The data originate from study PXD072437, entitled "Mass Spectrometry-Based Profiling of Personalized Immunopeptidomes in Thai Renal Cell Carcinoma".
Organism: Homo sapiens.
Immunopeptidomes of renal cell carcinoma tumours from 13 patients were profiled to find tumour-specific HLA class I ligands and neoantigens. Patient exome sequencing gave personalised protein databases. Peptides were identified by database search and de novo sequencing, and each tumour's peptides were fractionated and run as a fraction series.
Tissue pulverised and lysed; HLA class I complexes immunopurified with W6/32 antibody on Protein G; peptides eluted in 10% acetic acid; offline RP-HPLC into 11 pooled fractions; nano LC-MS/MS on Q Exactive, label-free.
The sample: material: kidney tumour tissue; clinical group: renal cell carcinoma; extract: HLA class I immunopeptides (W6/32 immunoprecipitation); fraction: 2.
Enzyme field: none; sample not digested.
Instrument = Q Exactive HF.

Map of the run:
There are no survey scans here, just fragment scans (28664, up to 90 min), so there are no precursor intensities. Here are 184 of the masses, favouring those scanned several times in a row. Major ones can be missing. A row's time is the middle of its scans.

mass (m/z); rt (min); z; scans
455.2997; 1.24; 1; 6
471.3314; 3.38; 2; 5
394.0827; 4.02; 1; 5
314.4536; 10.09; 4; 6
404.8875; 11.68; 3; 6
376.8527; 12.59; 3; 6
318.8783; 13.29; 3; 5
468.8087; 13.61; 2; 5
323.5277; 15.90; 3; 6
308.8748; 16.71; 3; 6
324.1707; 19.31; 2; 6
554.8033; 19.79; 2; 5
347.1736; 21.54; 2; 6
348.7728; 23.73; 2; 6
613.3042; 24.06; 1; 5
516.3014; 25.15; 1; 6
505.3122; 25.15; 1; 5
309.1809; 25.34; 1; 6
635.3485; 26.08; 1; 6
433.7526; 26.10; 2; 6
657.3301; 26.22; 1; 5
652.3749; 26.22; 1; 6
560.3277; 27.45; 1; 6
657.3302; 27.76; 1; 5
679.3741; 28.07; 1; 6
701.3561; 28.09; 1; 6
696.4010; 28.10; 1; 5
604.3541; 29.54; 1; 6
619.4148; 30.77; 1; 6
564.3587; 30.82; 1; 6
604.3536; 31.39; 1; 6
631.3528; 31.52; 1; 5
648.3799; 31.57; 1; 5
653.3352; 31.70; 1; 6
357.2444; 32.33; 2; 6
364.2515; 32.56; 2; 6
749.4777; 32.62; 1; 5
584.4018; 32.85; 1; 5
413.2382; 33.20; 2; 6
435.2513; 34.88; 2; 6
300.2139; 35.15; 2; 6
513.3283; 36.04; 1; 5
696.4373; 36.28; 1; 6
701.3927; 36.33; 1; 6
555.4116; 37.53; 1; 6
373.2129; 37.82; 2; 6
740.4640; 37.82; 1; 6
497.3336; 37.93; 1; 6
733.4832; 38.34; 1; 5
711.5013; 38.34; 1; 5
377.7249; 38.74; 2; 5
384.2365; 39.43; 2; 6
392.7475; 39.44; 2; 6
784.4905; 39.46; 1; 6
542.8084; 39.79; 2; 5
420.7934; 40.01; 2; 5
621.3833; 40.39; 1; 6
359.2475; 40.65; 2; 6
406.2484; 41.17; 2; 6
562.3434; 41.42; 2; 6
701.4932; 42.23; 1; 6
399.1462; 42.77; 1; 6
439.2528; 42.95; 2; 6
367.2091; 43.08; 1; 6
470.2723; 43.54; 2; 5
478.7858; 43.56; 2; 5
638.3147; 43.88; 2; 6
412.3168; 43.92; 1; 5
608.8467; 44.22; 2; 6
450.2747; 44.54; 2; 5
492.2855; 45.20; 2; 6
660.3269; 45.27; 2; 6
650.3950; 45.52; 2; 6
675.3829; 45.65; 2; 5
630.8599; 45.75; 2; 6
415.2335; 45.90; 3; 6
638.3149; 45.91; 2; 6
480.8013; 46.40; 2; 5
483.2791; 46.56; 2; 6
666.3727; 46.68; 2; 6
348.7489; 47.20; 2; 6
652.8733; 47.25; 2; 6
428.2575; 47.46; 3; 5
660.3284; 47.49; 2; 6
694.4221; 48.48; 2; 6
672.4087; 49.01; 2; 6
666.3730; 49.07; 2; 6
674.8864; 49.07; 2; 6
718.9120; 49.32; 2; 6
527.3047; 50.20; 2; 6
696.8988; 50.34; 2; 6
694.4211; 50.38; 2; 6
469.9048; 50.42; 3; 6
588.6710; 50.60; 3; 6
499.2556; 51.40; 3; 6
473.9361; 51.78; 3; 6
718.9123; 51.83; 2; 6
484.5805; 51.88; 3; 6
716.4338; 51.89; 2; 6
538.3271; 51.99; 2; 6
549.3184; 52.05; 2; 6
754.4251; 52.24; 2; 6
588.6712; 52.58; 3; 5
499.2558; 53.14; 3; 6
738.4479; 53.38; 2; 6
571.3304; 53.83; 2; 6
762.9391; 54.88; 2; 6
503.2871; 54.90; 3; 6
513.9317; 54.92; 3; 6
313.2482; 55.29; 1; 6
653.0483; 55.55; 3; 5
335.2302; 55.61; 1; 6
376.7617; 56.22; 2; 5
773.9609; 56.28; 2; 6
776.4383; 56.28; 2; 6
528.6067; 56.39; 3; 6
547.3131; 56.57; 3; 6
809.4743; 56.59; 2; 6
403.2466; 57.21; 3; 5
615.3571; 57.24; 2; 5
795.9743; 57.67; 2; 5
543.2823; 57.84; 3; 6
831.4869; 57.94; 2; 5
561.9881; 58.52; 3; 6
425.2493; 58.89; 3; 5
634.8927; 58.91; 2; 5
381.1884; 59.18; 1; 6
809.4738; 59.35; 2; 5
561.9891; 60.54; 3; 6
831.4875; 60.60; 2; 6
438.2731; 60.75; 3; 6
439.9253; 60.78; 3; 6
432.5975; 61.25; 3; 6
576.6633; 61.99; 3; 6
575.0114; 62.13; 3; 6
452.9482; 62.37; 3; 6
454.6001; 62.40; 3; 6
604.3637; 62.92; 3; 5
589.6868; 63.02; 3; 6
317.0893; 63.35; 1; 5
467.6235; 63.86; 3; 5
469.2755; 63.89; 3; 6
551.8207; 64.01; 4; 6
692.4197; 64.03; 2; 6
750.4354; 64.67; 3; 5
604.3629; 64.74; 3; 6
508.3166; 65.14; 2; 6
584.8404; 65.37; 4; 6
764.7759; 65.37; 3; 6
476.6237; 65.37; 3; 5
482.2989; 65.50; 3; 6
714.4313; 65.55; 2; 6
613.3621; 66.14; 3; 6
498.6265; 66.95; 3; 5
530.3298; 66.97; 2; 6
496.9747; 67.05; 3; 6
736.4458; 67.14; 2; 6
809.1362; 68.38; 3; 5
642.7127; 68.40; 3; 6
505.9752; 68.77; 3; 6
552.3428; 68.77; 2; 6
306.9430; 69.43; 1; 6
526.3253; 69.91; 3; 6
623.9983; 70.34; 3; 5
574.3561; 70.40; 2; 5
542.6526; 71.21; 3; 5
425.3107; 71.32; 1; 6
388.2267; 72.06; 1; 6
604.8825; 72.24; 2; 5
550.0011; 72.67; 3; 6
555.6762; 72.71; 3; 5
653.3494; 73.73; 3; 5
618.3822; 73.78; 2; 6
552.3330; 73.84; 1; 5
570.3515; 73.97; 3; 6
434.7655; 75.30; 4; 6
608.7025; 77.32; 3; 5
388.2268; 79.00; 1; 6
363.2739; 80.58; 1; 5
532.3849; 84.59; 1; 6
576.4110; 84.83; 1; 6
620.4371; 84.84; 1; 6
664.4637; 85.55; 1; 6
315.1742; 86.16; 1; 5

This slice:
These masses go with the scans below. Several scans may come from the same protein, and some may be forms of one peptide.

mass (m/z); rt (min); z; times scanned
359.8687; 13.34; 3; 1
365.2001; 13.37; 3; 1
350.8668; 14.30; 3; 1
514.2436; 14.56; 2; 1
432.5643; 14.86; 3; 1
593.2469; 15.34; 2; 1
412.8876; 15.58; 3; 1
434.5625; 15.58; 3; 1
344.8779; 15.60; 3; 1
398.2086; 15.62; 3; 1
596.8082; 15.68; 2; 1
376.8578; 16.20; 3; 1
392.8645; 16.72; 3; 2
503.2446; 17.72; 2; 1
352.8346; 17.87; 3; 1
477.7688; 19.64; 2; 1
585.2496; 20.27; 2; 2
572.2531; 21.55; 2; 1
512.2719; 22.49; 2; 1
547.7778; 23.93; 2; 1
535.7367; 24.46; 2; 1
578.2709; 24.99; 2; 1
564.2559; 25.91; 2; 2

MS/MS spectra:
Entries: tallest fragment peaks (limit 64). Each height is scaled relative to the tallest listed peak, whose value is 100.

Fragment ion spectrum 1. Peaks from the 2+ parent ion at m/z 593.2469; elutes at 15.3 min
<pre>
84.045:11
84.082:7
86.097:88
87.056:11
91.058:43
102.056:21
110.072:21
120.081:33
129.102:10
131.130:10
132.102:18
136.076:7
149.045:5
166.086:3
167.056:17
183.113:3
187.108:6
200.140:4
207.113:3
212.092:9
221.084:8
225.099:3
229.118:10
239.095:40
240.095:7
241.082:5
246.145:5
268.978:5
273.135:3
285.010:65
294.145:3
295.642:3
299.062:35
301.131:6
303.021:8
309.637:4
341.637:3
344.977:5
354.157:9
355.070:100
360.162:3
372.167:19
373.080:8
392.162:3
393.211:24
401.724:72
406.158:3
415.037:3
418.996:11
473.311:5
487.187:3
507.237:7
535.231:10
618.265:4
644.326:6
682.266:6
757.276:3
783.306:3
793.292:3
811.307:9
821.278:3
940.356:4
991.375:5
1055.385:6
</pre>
Assignment: FSHYM(ox)EENL (very strong)
Source protein: Serine/threonine-protein kinase PLK2 (PLK2, Q9NYY3)
Peak annotations: 132.102 is y1; 246.145 is y2; 372.167 is b3; 535.231 is b4; 682.266 is b5; 341.637 is b5²⁺; 811.307 is b6; 406.158 is b6²⁺; 940.356 is b7; 229.118 is y2-NH3; 354.157 is b3-H2O; 618.265 is b5-CH4SO; 793.292 is b6-H2O; 207.113 is a2; 507.237 is a4; 84.045 is immonium E-H2O; 86.097 is immonium L/I; 87.056 is immonium N; 102.056 is immonium E; 110.072 is immonium H; 120.081 is immonium F; 136.076 is immonium Y

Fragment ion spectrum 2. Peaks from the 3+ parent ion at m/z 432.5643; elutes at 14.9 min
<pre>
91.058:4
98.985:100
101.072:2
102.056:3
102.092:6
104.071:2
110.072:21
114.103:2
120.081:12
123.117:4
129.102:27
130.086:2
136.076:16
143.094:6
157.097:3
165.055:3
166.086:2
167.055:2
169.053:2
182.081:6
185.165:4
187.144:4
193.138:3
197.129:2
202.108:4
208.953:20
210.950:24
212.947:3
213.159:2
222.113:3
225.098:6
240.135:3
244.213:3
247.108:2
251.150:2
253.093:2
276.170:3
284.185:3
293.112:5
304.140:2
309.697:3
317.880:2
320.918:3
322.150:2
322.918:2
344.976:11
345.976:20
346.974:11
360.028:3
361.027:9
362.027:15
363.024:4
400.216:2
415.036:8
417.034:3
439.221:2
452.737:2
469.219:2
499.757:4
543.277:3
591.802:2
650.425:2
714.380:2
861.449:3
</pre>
Assignment: LPSHFKFKEY (very strong)
Source protein: Phosphatidylinositol 5-phosphate 4-kinase type-2 gamma (PIP4K2C, Q8TBX8)
Peak annotations: 182.081 is y1; 439.221 is y3; 714.380 is y5; 861.449 is y6; 499.757 is y7²⁺; 543.277 is y8²⁺; 591.802 is y9²⁺; 293.112 is y2-H2O; 102.056 is immonium E; 110.072 is immonium H; 120.081 is immonium F; 136.076 is immonium Y

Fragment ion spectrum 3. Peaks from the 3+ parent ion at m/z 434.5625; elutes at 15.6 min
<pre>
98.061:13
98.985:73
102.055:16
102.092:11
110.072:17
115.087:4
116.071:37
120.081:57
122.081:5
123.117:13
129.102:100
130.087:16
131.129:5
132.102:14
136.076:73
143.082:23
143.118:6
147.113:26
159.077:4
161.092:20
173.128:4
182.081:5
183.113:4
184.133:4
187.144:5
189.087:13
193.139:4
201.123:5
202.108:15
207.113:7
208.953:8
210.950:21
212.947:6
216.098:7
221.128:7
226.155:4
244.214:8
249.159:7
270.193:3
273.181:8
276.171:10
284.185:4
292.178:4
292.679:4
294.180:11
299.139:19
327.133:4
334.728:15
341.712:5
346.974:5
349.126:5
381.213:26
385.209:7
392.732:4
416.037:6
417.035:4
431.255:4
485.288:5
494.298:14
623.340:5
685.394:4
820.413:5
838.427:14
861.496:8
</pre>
Assignment: STFKNTEISFK (very strong)
Source protein: Fatty acid-binding protein, heart (FABP3, P05413) (or a close relative)
Peak annotations: 147.113 is y1; 294.180 is y2; 381.213 is y3; 494.298 is y4; 623.340 is y5; 838.427 is y7; 189.087 is b2; 129.102 is y1-H2O; 130.087 is y1-NH3; 276.171 is y2-H2O; 820.413 is y7-H2O; 161.092 is a2; 102.055 is immonium E; 120.081 is immonium F

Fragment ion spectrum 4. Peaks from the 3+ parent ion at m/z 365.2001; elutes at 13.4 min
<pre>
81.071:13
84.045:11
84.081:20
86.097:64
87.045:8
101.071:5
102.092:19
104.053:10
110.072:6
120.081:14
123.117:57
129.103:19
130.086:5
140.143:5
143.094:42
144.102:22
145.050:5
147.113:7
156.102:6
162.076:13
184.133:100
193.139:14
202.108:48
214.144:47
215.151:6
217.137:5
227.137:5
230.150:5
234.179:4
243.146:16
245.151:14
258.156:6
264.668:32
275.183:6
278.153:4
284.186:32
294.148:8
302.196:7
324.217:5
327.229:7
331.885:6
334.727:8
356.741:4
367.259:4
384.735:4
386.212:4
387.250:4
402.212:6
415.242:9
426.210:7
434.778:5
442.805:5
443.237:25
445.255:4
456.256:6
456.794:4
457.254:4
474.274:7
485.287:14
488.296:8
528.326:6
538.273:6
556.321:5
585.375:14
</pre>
Assignment: RTQGLMIM(ox)K (strong); else RTQGLM(ox)IMK (very weak)
Source protein: Receptor-interacting serine/threonine-protein kinase 1 (RIPK1, Q13546)
Peak annotations under the best match: 147.113 is y1; 294.148 is y2; 538.273 is y4; 258.156 is b2; 386.212 is b3; 443.237 is b4; 556.321 is b5; 129.103 is y1-H2O; 130.086 is y1-NH3; 230.150 is y2-CH4SO; 474.274 is y4-CH4SO; 426.210 is b4-NH3; 415.242 is a4; 528.326 is a5; 84.045 is immonium Q-NH3; 84.081 is immonium K-NH3; 86.097 is immonium L/I; 101.071 is immonium Q; 104.053 is immonium M

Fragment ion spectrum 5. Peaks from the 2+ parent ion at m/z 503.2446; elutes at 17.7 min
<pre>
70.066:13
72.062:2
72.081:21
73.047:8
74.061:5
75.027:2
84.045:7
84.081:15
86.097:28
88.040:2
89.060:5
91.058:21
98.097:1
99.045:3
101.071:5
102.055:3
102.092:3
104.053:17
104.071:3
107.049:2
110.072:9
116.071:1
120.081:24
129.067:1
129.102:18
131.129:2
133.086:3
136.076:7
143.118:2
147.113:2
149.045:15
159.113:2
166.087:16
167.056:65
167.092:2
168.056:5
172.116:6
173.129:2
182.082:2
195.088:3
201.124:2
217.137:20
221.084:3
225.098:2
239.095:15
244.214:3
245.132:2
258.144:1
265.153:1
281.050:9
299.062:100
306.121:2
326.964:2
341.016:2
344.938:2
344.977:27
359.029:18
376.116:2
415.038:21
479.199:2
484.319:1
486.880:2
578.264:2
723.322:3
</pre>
Assignment: MLQGHSSVF (moderate)
Source protein: Zinc transporter ZIP11 (SLC39A11, Q8N1S5), if the peptide is right
Peak annotations: 166.087 is y1; 265.153 is y2; 245.132 is b2; 723.322 is b7-H2O; 217.137 is a2; 72.081 is immonium V; 84.045 is immonium Q-NH3; 86.097 is immonium L/I; 101.071 is immonium Q; 104.053 is immonium M; 110.072 is immonium H; 120.081 is immonium F

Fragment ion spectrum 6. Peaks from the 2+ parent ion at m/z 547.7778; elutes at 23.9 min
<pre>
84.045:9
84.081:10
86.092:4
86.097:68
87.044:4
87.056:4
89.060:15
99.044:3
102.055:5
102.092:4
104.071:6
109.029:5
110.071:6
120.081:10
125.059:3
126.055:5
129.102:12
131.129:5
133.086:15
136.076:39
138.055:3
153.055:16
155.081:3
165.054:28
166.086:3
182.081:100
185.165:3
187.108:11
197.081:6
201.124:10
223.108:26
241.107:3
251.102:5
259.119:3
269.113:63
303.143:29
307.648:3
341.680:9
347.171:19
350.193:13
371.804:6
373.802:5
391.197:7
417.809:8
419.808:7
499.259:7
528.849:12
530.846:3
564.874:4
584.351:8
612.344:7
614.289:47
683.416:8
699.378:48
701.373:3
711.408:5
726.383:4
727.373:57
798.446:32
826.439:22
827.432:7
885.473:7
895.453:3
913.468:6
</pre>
Assignment: DIRDNIVSY (very strong)
Source protein: Cadherin-10 (CDH10, Q9Y6N8) (or a close relative)
Peak annotations: 182.081 is y1; 269.113 is y2; 614.289 is b5; 307.648 is b5²⁺; 727.373 is b6; 826.439 is b7; 913.468 is b8; 251.102 is y2-H2O; 201.124 is a2; 699.378 is a6; 798.446 is a7; 885.473 is a8; 187.108 is internal-VS; 499.259 is internal-IRDN; 86.097 is immonium L/I; 87.056 is immonium N; 136.076 is immonium Y

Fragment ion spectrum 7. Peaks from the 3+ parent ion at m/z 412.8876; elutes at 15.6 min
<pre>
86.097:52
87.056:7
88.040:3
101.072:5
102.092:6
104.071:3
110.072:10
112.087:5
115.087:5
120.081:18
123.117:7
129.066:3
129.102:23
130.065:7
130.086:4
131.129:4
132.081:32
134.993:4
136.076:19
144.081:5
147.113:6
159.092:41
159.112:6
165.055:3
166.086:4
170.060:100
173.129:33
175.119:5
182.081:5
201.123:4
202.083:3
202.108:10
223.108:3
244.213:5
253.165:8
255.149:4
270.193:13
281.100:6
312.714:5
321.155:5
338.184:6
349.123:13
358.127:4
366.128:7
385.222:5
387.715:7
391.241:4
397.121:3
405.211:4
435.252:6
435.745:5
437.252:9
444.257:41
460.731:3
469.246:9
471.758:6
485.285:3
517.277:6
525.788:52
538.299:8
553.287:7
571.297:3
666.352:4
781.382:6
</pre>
Assignment: WLRDQTVRY (very strong)
Source protein: Aggrecan core protein (ACAN, P16112)
Peak annotations: 182.081 is y1; 338.184 is y2; 437.252 is y3; 538.299 is y4; 666.352 is y5; 781.382 is y6; 469.246 is y7²⁺; 525.788 is y8²⁺; 571.297 is b4; 321.155 is y2-NH3; 460.731 is y7-NH3²⁺; 517.277 is y8-NH3²⁺; 553.287 is b4-H2O; 485.285 is internal-QTVR; 86.097 is immonium L/I; 88.040 is immonium D; 101.072 is immonium Q; 112.087 is immonium R-NH3; 136.076 is immonium Y; 159.092 is immonium W

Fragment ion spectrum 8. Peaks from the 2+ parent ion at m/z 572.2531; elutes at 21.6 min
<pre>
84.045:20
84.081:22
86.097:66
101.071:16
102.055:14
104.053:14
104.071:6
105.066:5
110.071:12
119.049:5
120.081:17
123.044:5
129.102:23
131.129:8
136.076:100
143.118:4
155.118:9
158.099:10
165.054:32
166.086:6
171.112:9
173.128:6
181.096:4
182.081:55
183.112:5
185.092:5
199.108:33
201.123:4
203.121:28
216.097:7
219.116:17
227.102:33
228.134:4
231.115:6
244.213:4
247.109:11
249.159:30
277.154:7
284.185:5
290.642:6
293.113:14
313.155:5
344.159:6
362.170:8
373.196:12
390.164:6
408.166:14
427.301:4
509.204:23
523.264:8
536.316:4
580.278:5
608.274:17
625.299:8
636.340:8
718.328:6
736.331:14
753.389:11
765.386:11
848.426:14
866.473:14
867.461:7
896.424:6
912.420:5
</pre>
Assignment: TPYM(ox)VQPEY (very strong)
Source protein: LIM domain-binding protein 2 (LDB2, O43679)
Peak annotations: 182.081 is y1; 199.108 is b2; 362.170 is b3; 509.204 is b4; 608.274 is b5; 736.331 is b6; 293.113 is y2-H2O; 390.164 is y3-H2O; 181.096 is b2-H2O; 344.159 is b3-H2O; 718.328 is b6-H2O; 171.112 is a2; 580.278 is a5; 84.045 is immonium E-H2O; 101.071 is immonium Q; 102.055 is immonium E; 104.053 is immonium M; 136.076 is immonium Y

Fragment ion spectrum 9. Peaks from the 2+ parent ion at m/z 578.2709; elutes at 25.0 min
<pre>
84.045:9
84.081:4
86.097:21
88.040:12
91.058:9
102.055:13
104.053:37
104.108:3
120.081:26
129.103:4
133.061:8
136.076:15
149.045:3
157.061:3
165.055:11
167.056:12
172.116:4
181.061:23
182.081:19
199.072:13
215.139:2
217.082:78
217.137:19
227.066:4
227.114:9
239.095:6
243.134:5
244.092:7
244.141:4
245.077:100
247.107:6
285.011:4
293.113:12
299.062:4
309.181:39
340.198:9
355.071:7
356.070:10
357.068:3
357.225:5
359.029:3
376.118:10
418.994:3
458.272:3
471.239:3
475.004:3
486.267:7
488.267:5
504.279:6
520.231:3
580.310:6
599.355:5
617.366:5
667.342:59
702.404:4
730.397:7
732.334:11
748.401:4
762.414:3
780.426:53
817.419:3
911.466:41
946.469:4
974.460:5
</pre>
Assignment: EDFPSLREY (strong)
Source protein: CDK-activating kinase assembly factor MAT1 (MNAT1, P51948)
Peak annotations: 182.081 is y1; 580.310 is y4; 667.342 is y5; 911.466 is y7; 245.077 is b2; 974.460 is b8; 293.113 is y2-H2O; 227.066 is b2-H2O; 102.055 is a1; 217.082 is a2; 946.469 is a8; 357.225 is internal-SLR; 486.267 is internal-SLRE; 84.045 is immonium E-H2O; 86.097 is immonium L/I; 88.040 is immonium D; 120.081 is immonium F; 136.076 is immonium Y

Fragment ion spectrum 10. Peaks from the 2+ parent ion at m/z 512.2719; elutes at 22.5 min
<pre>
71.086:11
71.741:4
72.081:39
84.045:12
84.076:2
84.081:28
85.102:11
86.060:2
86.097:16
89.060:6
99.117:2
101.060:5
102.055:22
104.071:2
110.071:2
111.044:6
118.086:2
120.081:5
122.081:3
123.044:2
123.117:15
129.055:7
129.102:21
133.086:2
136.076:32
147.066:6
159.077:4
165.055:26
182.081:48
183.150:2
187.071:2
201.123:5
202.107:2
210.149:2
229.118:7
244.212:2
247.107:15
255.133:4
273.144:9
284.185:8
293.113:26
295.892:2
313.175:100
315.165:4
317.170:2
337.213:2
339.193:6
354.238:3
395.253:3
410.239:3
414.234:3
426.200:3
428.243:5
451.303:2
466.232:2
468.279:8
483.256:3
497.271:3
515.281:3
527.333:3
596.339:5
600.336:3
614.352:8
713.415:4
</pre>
Assignment: DAKLSVVEY (very strong)
Source protein: Cleavage and polyadenylation specificity factor subunit 1 (CPSF1, Q10570)
Peak annotations: 182.081 is y1; 187.071 is b2; 315.165 is b3; 428.243 is b4; 515.281 is b5; 614.352 is b6; 713.415 is b7; 293.113 is y2-H2O; 410.239 is b4-H2O; 497.271 is b5-H2O; 596.339 is b6-H2O; 159.077 is a2; 72.081 is immonium V; 84.045 is immonium E-H2O; 84.081 is immonium K-NH3; 86.097 is immonium L/I; 102.055 is immonium E; 136.076 is immonium Y

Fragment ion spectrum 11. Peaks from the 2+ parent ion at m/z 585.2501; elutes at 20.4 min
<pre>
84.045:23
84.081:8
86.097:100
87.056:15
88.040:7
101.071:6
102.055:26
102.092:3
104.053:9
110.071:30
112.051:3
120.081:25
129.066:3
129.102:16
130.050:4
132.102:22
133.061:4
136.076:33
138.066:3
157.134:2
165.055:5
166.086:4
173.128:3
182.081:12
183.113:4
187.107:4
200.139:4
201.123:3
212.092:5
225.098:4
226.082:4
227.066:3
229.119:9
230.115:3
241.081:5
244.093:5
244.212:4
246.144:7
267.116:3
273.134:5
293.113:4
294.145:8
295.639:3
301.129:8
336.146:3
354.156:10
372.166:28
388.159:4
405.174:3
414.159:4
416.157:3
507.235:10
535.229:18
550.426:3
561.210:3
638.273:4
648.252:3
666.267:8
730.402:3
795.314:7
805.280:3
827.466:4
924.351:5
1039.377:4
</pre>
Relative to scan 1, the neutral mass is about 15.99 Da lighter. Shared peaks include that scan's b3, b4, y1 and y2. Shifted by that mass: scan 1's b5 to 666.267, b6 to 795.314, b7 to 924.351.
Assignment: FSHYMEENL (very strong)
Source protein: Serine/threonine-protein kinase PLK2 (PLK2, Q9NYY3)
Peak annotations: 132.102 is y1; 246.144 is y2; 372.166 is b3; 535.229 is b4; 666.267 is b5; 795.314 is b6; 924.351 is b7; 229.119 is y2-NH3; 354.156 is b3-H2O; 648.252 is b5-H2O; 507.235 is a4; 638.273 is a5; 225.098 is internal-SH; 226.082 is internal-EN-H2O; 244.093 is internal-EN; 273.134 is internal-HY-CO; 301.129 is internal-HY; 388.159 is internal-SHY; 561.210 is internal-HYME; 84.045 is immonium E-H2O; 86.097 is immonium L/I; 87.056 is immonium N; 102.055 is immonium E; 104.053 is immonium M; 110.071 is immonium H; 120.081 is immonium F; 136.076 is immonium Y

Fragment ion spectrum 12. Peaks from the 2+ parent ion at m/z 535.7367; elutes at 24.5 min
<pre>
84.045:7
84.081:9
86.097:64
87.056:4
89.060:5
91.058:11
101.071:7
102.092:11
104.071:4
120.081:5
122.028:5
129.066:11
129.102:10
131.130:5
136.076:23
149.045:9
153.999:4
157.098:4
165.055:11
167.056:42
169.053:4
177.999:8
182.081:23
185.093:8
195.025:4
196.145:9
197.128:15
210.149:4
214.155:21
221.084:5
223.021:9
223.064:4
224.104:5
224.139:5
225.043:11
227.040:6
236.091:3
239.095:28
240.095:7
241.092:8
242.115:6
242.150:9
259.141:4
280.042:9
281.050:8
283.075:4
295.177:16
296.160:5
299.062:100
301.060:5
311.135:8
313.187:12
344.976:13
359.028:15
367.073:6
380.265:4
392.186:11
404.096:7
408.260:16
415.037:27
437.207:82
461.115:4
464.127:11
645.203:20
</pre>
Assignment: not identified

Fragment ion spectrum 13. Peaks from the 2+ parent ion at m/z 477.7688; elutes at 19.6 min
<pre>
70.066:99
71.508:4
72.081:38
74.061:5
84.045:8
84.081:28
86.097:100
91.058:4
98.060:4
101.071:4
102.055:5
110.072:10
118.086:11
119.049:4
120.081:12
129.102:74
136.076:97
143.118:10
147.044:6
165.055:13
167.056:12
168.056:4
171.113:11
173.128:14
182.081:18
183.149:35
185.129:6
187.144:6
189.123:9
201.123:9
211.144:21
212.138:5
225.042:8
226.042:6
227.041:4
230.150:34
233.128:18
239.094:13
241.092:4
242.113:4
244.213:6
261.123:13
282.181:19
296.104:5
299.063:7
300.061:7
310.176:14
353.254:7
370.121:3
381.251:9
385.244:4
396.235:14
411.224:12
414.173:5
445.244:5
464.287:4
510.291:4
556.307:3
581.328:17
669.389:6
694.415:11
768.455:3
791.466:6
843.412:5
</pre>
Assignment: YPLAVTKY (very strong)
Source protein: Diamine oxidase [copper-containing] (AOC1, P19801)
Peak annotations: 182.081 is y1; 310.176 is y2; 411.224 is y3; 510.291 is y4; 581.328 is y5; 694.415 is y6; 791.466 is y7; 396.235 is y7²⁺; 261.123 is b2; 445.244 is b4; 233.128 is a2; 143.118 is internal-AV-CO; 171.113 is internal-AV; 173.128 is internal-VT-CO; 183.149 is internal-PL-CO; 185.129 is internal-LA; 201.123 is internal-VT; 211.144 is internal-PL; 212.138 is internal-TK-H2O; 230.150 is internal-TK; 282.181 is internal-PLA; 381.251 is internal-PLAV; 385.244 is internal-LAVT; 70.066 is immonium P; 72.081 is immonium V; 74.061 is immonium T; 84.081 is immonium K-NH3; 86.097 is immonium L/I; 136.076 is immonium Y

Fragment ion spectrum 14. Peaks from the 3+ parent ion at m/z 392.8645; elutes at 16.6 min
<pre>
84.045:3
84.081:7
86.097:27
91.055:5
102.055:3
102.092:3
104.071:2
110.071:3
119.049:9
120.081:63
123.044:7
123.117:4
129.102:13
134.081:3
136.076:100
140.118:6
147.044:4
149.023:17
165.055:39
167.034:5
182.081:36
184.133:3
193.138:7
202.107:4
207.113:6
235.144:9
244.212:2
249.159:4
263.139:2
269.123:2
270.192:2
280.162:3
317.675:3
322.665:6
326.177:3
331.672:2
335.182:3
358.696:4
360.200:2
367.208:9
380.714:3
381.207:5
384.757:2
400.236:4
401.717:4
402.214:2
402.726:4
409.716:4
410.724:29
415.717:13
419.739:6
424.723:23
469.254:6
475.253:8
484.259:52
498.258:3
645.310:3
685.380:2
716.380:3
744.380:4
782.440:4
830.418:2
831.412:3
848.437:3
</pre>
Assignment: ERYRGVSFY (very strong)
Source protein: Unconventional myosin-Ic (MYO1C, O00159)
Peak annotations: 182.081 is y1; 331.672 is b5²⁺; 381.207 is b6²⁺; 848.437 is b7; 424.723 is b7²⁺; 498.258 is b8²⁺; 269.123 is b2-NH3; 645.310 is b5-NH3; 322.665 is b5-H2O²⁺; 744.380 is b6-NH3; 831.412 is b7-NH3; 415.717 is b7-H2O²⁺; 102.055 is a1; 84.045 is immonium E-H2O; 120.081 is immonium F; 136.076 is immonium Y

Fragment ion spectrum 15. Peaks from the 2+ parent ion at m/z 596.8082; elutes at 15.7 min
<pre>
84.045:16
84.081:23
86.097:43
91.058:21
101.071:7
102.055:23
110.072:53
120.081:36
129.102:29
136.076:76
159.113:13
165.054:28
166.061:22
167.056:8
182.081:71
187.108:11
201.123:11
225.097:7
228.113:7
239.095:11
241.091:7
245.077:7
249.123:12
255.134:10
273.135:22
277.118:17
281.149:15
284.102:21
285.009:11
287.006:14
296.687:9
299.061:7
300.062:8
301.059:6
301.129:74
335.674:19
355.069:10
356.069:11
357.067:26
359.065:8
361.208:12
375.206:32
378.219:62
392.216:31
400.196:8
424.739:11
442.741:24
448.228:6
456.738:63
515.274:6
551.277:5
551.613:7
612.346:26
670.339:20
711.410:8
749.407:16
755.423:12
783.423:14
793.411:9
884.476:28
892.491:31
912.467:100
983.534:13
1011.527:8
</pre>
Assignment: YHVRNIEVY (very strong)
Source protein: Lariat debranching enzyme (DBR1, Q9UK59)
Peak annotations: 182.081 is y1; 281.149 is y2; 793.411 is y6; 892.491 is y7; 515.274 is y8²⁺; 301.129 is b2; 400.196 is b3; 670.339 is b5; 335.674 is b5²⁺; 783.423 is b6; 392.216 is b6²⁺; 912.467 is b7; 456.738 is b7²⁺; 1011.527 is b8; 448.228 is b7-NH3²⁺; 273.135 is a2; 884.476 is a7; 983.534 is a8; 84.045 is immonium E-H2O; 86.097 is immonium L/I; 102.055 is immonium E; 110.072 is immonium H; 136.076 is immonium Y

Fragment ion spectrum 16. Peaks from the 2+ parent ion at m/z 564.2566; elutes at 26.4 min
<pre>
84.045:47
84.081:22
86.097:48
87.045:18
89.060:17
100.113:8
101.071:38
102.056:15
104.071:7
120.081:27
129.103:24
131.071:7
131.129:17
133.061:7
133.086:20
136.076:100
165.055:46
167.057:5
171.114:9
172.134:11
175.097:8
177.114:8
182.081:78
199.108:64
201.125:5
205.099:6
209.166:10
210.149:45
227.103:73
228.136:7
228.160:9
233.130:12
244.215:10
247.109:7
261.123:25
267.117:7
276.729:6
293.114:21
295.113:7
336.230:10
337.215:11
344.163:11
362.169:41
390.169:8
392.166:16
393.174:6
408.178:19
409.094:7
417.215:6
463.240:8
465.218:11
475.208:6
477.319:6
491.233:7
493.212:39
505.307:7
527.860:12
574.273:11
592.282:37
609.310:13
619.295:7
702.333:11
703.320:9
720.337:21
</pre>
Relative to scan 8, the neutral mass is about 15.99 Da lighter. Shared peaks include that scan's b2, b3 and y1. Shifted by that mass: that scan's b4 to 493.212, b5 to 592.282, b6 to 720.337.
Assignment: TPYMVQPEY (very strong)
Source protein: LIM domain-binding protein 2 (LDB2, O43679)
Peak annotations: 182.081 is y1; 408.178 is y3; 199.108 is b2; 362.169 is b3; 493.212 is b4; 592.282 is b5; 720.337 is b6; 293.114 is y2-H2O; 390.169 is y3-H2O; 344.163 is b3-H2O; 574.273 is b5-H2O; 702.333 is b6-H2O; 171.114 is a2; 465.218 is a4; 392.166 is internal-PYM; 491.233 is internal-PYMV; 619.295 is internal-PYMVQ; 84.045 is immonium E-H2O; 101.071 is immonium Q; 102.056 is immonium E; 136.076 is immonium Y

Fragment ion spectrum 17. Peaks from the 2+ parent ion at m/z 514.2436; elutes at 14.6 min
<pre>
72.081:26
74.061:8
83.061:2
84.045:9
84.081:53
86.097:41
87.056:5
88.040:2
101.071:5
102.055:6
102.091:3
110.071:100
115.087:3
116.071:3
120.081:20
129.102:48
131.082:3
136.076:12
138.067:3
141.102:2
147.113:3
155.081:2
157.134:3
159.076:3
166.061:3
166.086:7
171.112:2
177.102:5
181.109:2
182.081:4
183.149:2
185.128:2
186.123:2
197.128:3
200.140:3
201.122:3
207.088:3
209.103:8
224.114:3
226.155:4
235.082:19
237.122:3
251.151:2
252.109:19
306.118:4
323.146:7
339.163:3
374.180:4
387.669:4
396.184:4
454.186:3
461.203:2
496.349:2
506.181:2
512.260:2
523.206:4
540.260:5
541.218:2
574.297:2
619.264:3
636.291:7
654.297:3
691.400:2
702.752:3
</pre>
Assignment: NHAMSIHAF (very strong)
Source protein: BBSome complex member BBS2 (BBS2, Q9BXC9)
Peak annotations: 166.086 is y1; 237.122 is y2; 374.180 is y3; 574.297 is y5; 252.109 is b2; 323.146 is b3; 454.186 is b4; 541.218 is b5; 654.297 is b6; 396.184 is b7²⁺; 235.082 is b2-NH3; 306.118 is b3-NH3; 523.206 is b5-H2O; 636.291 is b6-H2O; 387.669 is b7-NH3²⁺; 87.056 is a1; 224.114 is a2; 181.109 is internal-HA-CO; 201.122 is internal-SI; 209.103 is internal-HA; 251.151 is internal-IH; 86.097 is immonium L/I; 110.071 is immonium H; 120.081 is immonium F

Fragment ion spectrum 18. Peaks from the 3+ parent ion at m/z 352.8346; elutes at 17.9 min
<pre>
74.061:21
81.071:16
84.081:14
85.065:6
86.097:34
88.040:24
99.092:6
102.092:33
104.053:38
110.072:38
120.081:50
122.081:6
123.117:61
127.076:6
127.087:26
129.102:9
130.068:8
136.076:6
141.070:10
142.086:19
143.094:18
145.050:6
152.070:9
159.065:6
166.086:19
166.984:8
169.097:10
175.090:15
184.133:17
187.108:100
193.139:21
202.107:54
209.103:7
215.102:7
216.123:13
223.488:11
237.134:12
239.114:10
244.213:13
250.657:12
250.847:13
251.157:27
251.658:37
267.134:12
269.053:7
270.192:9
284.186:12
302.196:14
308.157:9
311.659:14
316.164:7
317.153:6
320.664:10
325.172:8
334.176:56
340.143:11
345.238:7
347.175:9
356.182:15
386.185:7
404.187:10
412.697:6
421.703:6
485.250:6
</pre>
Assignment: DVMAHVHTF (very strong)
Source protein: Adenylosuccinate lyase (ADSL, P30566)
Peak annotations: 166.086 is y1; 267.134 is y2; 320.664 is y5²⁺; 356.182 is y6²⁺; 421.703 is y7²⁺; 215.102 is b2; 386.185 is y3-H2O; 485.250 is y4-H2O; 311.659 is y5-H2O²⁺; 347.175 is y6-H2O²⁺; 412.697 is y7-H2O²⁺; 88.040 is a1; 187.108 is a2; 340.143 is internal-MAH; 74.061 is immonium T; 104.053 is immonium M; 110.072 is immonium H; 120.081 is immonium F

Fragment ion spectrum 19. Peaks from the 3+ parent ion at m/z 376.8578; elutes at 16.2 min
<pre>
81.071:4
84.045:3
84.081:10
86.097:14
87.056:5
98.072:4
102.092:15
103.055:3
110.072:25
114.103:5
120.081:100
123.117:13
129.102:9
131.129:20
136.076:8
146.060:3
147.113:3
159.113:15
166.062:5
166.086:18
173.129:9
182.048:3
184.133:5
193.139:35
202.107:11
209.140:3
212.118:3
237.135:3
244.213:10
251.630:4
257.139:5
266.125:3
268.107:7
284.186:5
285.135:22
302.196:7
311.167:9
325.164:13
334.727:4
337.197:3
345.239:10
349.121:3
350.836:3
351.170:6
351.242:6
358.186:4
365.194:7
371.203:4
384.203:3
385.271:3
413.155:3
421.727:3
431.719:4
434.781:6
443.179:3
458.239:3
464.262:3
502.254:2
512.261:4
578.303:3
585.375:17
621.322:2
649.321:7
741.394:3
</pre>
Assignment: FHVGAHVNTF (very strong)
Source protein: Cleavage and polyadenylation specificity factor subunit 1 (CPSF1, Q10570)
Peak annotations: 166.086 is y1; 285.135 is b2; 384.203 is b3; 512.261 is b5; 649.321 is b6; 325.164 is b6²⁺; 431.719 is b8²⁺; 257.139 is a2; 621.322 is a6; 266.125 is internal-GAH; 365.194 is internal-HVGA; 87.056 is immonium N; 110.072 is immonium H; 120.081 is immonium F

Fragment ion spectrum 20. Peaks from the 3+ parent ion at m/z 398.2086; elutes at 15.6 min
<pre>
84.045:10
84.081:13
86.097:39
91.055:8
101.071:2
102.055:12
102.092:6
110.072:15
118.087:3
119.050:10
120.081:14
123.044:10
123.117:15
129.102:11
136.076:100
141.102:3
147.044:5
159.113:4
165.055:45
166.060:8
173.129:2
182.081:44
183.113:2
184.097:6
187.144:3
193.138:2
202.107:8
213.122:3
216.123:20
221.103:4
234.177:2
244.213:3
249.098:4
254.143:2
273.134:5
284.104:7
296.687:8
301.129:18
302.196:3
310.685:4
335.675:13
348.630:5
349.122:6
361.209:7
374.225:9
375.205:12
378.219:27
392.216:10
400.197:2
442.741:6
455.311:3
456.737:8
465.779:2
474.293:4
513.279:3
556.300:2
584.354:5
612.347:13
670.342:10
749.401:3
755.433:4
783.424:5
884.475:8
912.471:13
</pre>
The same neutral mass as scan 15, at another charge and at about the same time. Recurring here: that scan's b3, b5, b5²⁺, b6, b6²⁺, b7, b7²⁺ and y1.
Assignment: YHVRNIEVY (very strong)
Source protein: Lariat debranching enzyme (DBR1, Q9UK59)
Peak annotations: 182.081 is y1; 301.129 is b2; 400.197 is b3; 556.300 is b4; 670.342 is b5; 335.675 is b5²⁺; 783.424 is b6; 392.216 is b6²⁺; 912.471 is b7; 456.737 is b7²⁺; 273.134 is a2; 755.433 is a6; 884.475 is a7; 513.279 is internal-RNIE; 84.045 is immonium E-H2O; 86.097 is immonium L/I; 102.055 is immonium E; 110.072 is immonium H; 136.076 is immonium Y

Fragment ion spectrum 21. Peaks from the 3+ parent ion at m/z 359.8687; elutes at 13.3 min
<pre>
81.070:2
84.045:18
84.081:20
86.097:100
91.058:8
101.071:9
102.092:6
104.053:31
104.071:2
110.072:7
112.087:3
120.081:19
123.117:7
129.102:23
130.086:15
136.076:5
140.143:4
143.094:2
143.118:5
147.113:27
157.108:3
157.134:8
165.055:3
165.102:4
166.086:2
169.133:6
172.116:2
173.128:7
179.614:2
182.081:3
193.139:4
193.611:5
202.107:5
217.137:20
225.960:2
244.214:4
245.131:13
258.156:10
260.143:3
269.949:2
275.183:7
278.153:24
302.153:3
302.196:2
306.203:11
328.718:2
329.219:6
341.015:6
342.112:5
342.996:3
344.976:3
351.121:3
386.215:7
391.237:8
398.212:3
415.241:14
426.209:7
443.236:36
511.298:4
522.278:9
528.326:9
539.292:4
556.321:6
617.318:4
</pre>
Compared with scan 4, this peptide measures about 15.99 Da lighter. Shared peaks include that scan's b2, b3, b4, b5 and y1. Moved by the same mass: that scan's y2 to 278.153, y4 to 522.278.
Assignment: RTQGLMIMK (very strong)
Source protein: Receptor-interacting serine/threonine-protein kinase 1 (RIPK1, Q13546)
Peak annotations: 147.113 is y1; 278.153 is y2; 391.237 is y3; 522.278 is y4; 258.156 is b2; 386.215 is b3; 193.611 is b3²⁺; 443.236 is b4; 556.321 is b5; 129.102 is y1-H2O; 130.086 is y1-NH3; 260.143 is y2-H2O; 426.209 is b4-NH3; 539.292 is b5-NH3; 415.241 is a4; 528.326 is a5; 217.137 is internal-LM-CO; 245.131 is internal-LM; 302.153 is internal-GLM; 84.045 is immonium Q-NH3; 84.081 is immonium K-NH3; 86.097 is immonium L/I; 101.071 is immonium Q; 104.053 is immonium M; 112.087 is immonium R-NH3

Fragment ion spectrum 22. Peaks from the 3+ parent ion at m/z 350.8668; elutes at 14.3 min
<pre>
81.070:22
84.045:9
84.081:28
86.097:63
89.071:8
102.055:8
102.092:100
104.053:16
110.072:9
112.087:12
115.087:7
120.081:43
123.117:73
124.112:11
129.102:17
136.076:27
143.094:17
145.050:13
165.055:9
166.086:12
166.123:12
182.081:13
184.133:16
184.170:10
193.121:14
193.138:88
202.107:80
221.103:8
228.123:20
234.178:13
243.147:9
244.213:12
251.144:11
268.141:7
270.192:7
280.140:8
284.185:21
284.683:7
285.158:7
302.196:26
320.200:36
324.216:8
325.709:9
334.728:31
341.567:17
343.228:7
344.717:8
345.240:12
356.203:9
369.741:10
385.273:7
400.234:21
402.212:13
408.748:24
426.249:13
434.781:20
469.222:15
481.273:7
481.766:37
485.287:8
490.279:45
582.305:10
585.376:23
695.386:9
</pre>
Assignment: AQRLIRMY (very strong)
Source protein: G patch domain-containing protein 3 (GPATCH3, Q96I76)
Peak annotations: 182.081 is y1; 469.222 is y3; 582.305 is y4; 695.386 is y5; 426.249 is y6²⁺; 490.279 is y7²⁺; 356.203 is b3; 369.741 is b6²⁺; 481.766 is y7-NH3²⁺; 84.045 is immonium Q-NH3; 86.097 is immonium L/I; 104.053 is immonium M; 112.087 is immonium R-NH3; 136.076 is immonium Y

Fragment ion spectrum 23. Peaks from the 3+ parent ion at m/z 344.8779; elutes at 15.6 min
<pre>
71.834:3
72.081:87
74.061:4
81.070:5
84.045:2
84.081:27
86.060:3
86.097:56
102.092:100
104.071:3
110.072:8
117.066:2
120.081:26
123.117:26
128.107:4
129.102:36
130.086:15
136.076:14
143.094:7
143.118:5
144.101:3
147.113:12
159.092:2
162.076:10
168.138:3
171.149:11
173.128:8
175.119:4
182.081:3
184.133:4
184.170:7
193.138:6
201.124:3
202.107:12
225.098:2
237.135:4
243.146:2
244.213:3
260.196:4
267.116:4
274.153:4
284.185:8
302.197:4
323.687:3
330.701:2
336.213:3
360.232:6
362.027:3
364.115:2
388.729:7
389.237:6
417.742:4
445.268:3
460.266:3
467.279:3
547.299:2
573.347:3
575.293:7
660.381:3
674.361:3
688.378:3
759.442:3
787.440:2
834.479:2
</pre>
Assignment: VVDGRFVLK (very strong)
Source protein: Retinal guanylyl cyclase 2 (GUCY2F, P51841) (or a close relative)
Peak annotations: 147.113 is y1; 74.061 is y1²⁺; 260.196 is y2; 360.232 is y6²⁺; 834.479 is y7; 417.742 is y7²⁺; 467.279 is y8²⁺; 674.361 is b6; 129.102 is y1-H2O; 130.086 is y1-NH3; 171.149 is a2; 460.266 is internal-GRFV; 72.081 is immonium V; 84.081 is immonium K-NH3; 86.097 is immonium L/I; 120.081 is immonium F

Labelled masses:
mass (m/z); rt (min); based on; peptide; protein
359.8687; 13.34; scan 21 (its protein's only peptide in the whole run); RTQGLMIMK; RIPK1 (rests on one peptide)
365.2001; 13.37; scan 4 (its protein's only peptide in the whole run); RTQGLMIM(ox)K (site uncertain); RIPK1 (rests on one peptide)
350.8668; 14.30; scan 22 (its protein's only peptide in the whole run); AQRLIRMY; GPATCH3 (rests on one peptide)
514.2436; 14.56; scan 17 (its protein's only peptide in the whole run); NHAMSIHAF; BBS2 (rests on one peptide)
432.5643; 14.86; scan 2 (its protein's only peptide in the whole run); LPSHFKFKEY; PIP4K2C (rests on one peptide)
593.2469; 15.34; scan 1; FSHYM(ox)EENL; PLK2
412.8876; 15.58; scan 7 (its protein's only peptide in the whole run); WLRDQTVRY; ACAN (rests on one peptide)
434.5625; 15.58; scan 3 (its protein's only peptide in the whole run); STFKNTEISFK; FABP3 (or a close relative) (rests on one peptide)
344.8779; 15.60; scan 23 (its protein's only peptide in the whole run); VVDGRFVLK; GUCY2F (or a close relative) (rests on one peptide)
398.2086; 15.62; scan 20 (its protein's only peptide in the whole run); YHVRNIEVY; DBR1 (rests on one peptide)
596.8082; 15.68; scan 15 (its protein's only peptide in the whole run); YHVRNIEVY; DBR1 (rests on one peptide)
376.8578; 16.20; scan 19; FHVGAHVNTF; CPSF1
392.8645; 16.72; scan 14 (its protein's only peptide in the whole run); ERYRGVSFY; MYO1C (rests on one peptide)
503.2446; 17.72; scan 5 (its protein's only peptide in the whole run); MLQGHSSVF (uncertain); SLC39A11, if the peptide is right (rests on one peptide)
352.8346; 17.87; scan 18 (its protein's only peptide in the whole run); DVMAHVHTF; ADSL (rests on one peptide)
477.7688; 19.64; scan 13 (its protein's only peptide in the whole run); YPLAVTKY; AOC1 (rests on one peptide)
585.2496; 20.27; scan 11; FSHYMEENL; PLK2
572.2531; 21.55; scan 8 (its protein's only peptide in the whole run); TPYM(ox)VQPEY; LDB2 (rests on one peptide)
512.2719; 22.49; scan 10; DAKLSVVEY; CPSF1
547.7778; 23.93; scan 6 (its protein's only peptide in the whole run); DIRDNIVSY; CDH10 (or a close relative) (rests on one peptide)
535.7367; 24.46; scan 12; no label; -
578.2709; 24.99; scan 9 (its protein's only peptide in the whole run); EDFPSLREY; MNAT1 (rests on one peptide)
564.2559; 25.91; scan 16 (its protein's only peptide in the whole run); TPYMVQPEY; LDB2 (rests on one peptide)

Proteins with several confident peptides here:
- Scans 10 and 19: 2 peptides of Cleavage and polyadenylation specificity factor subunit 1 (CPSF1, Q10570). These scans cover residues 100-108 and 1302-1311 of its 1443 residues.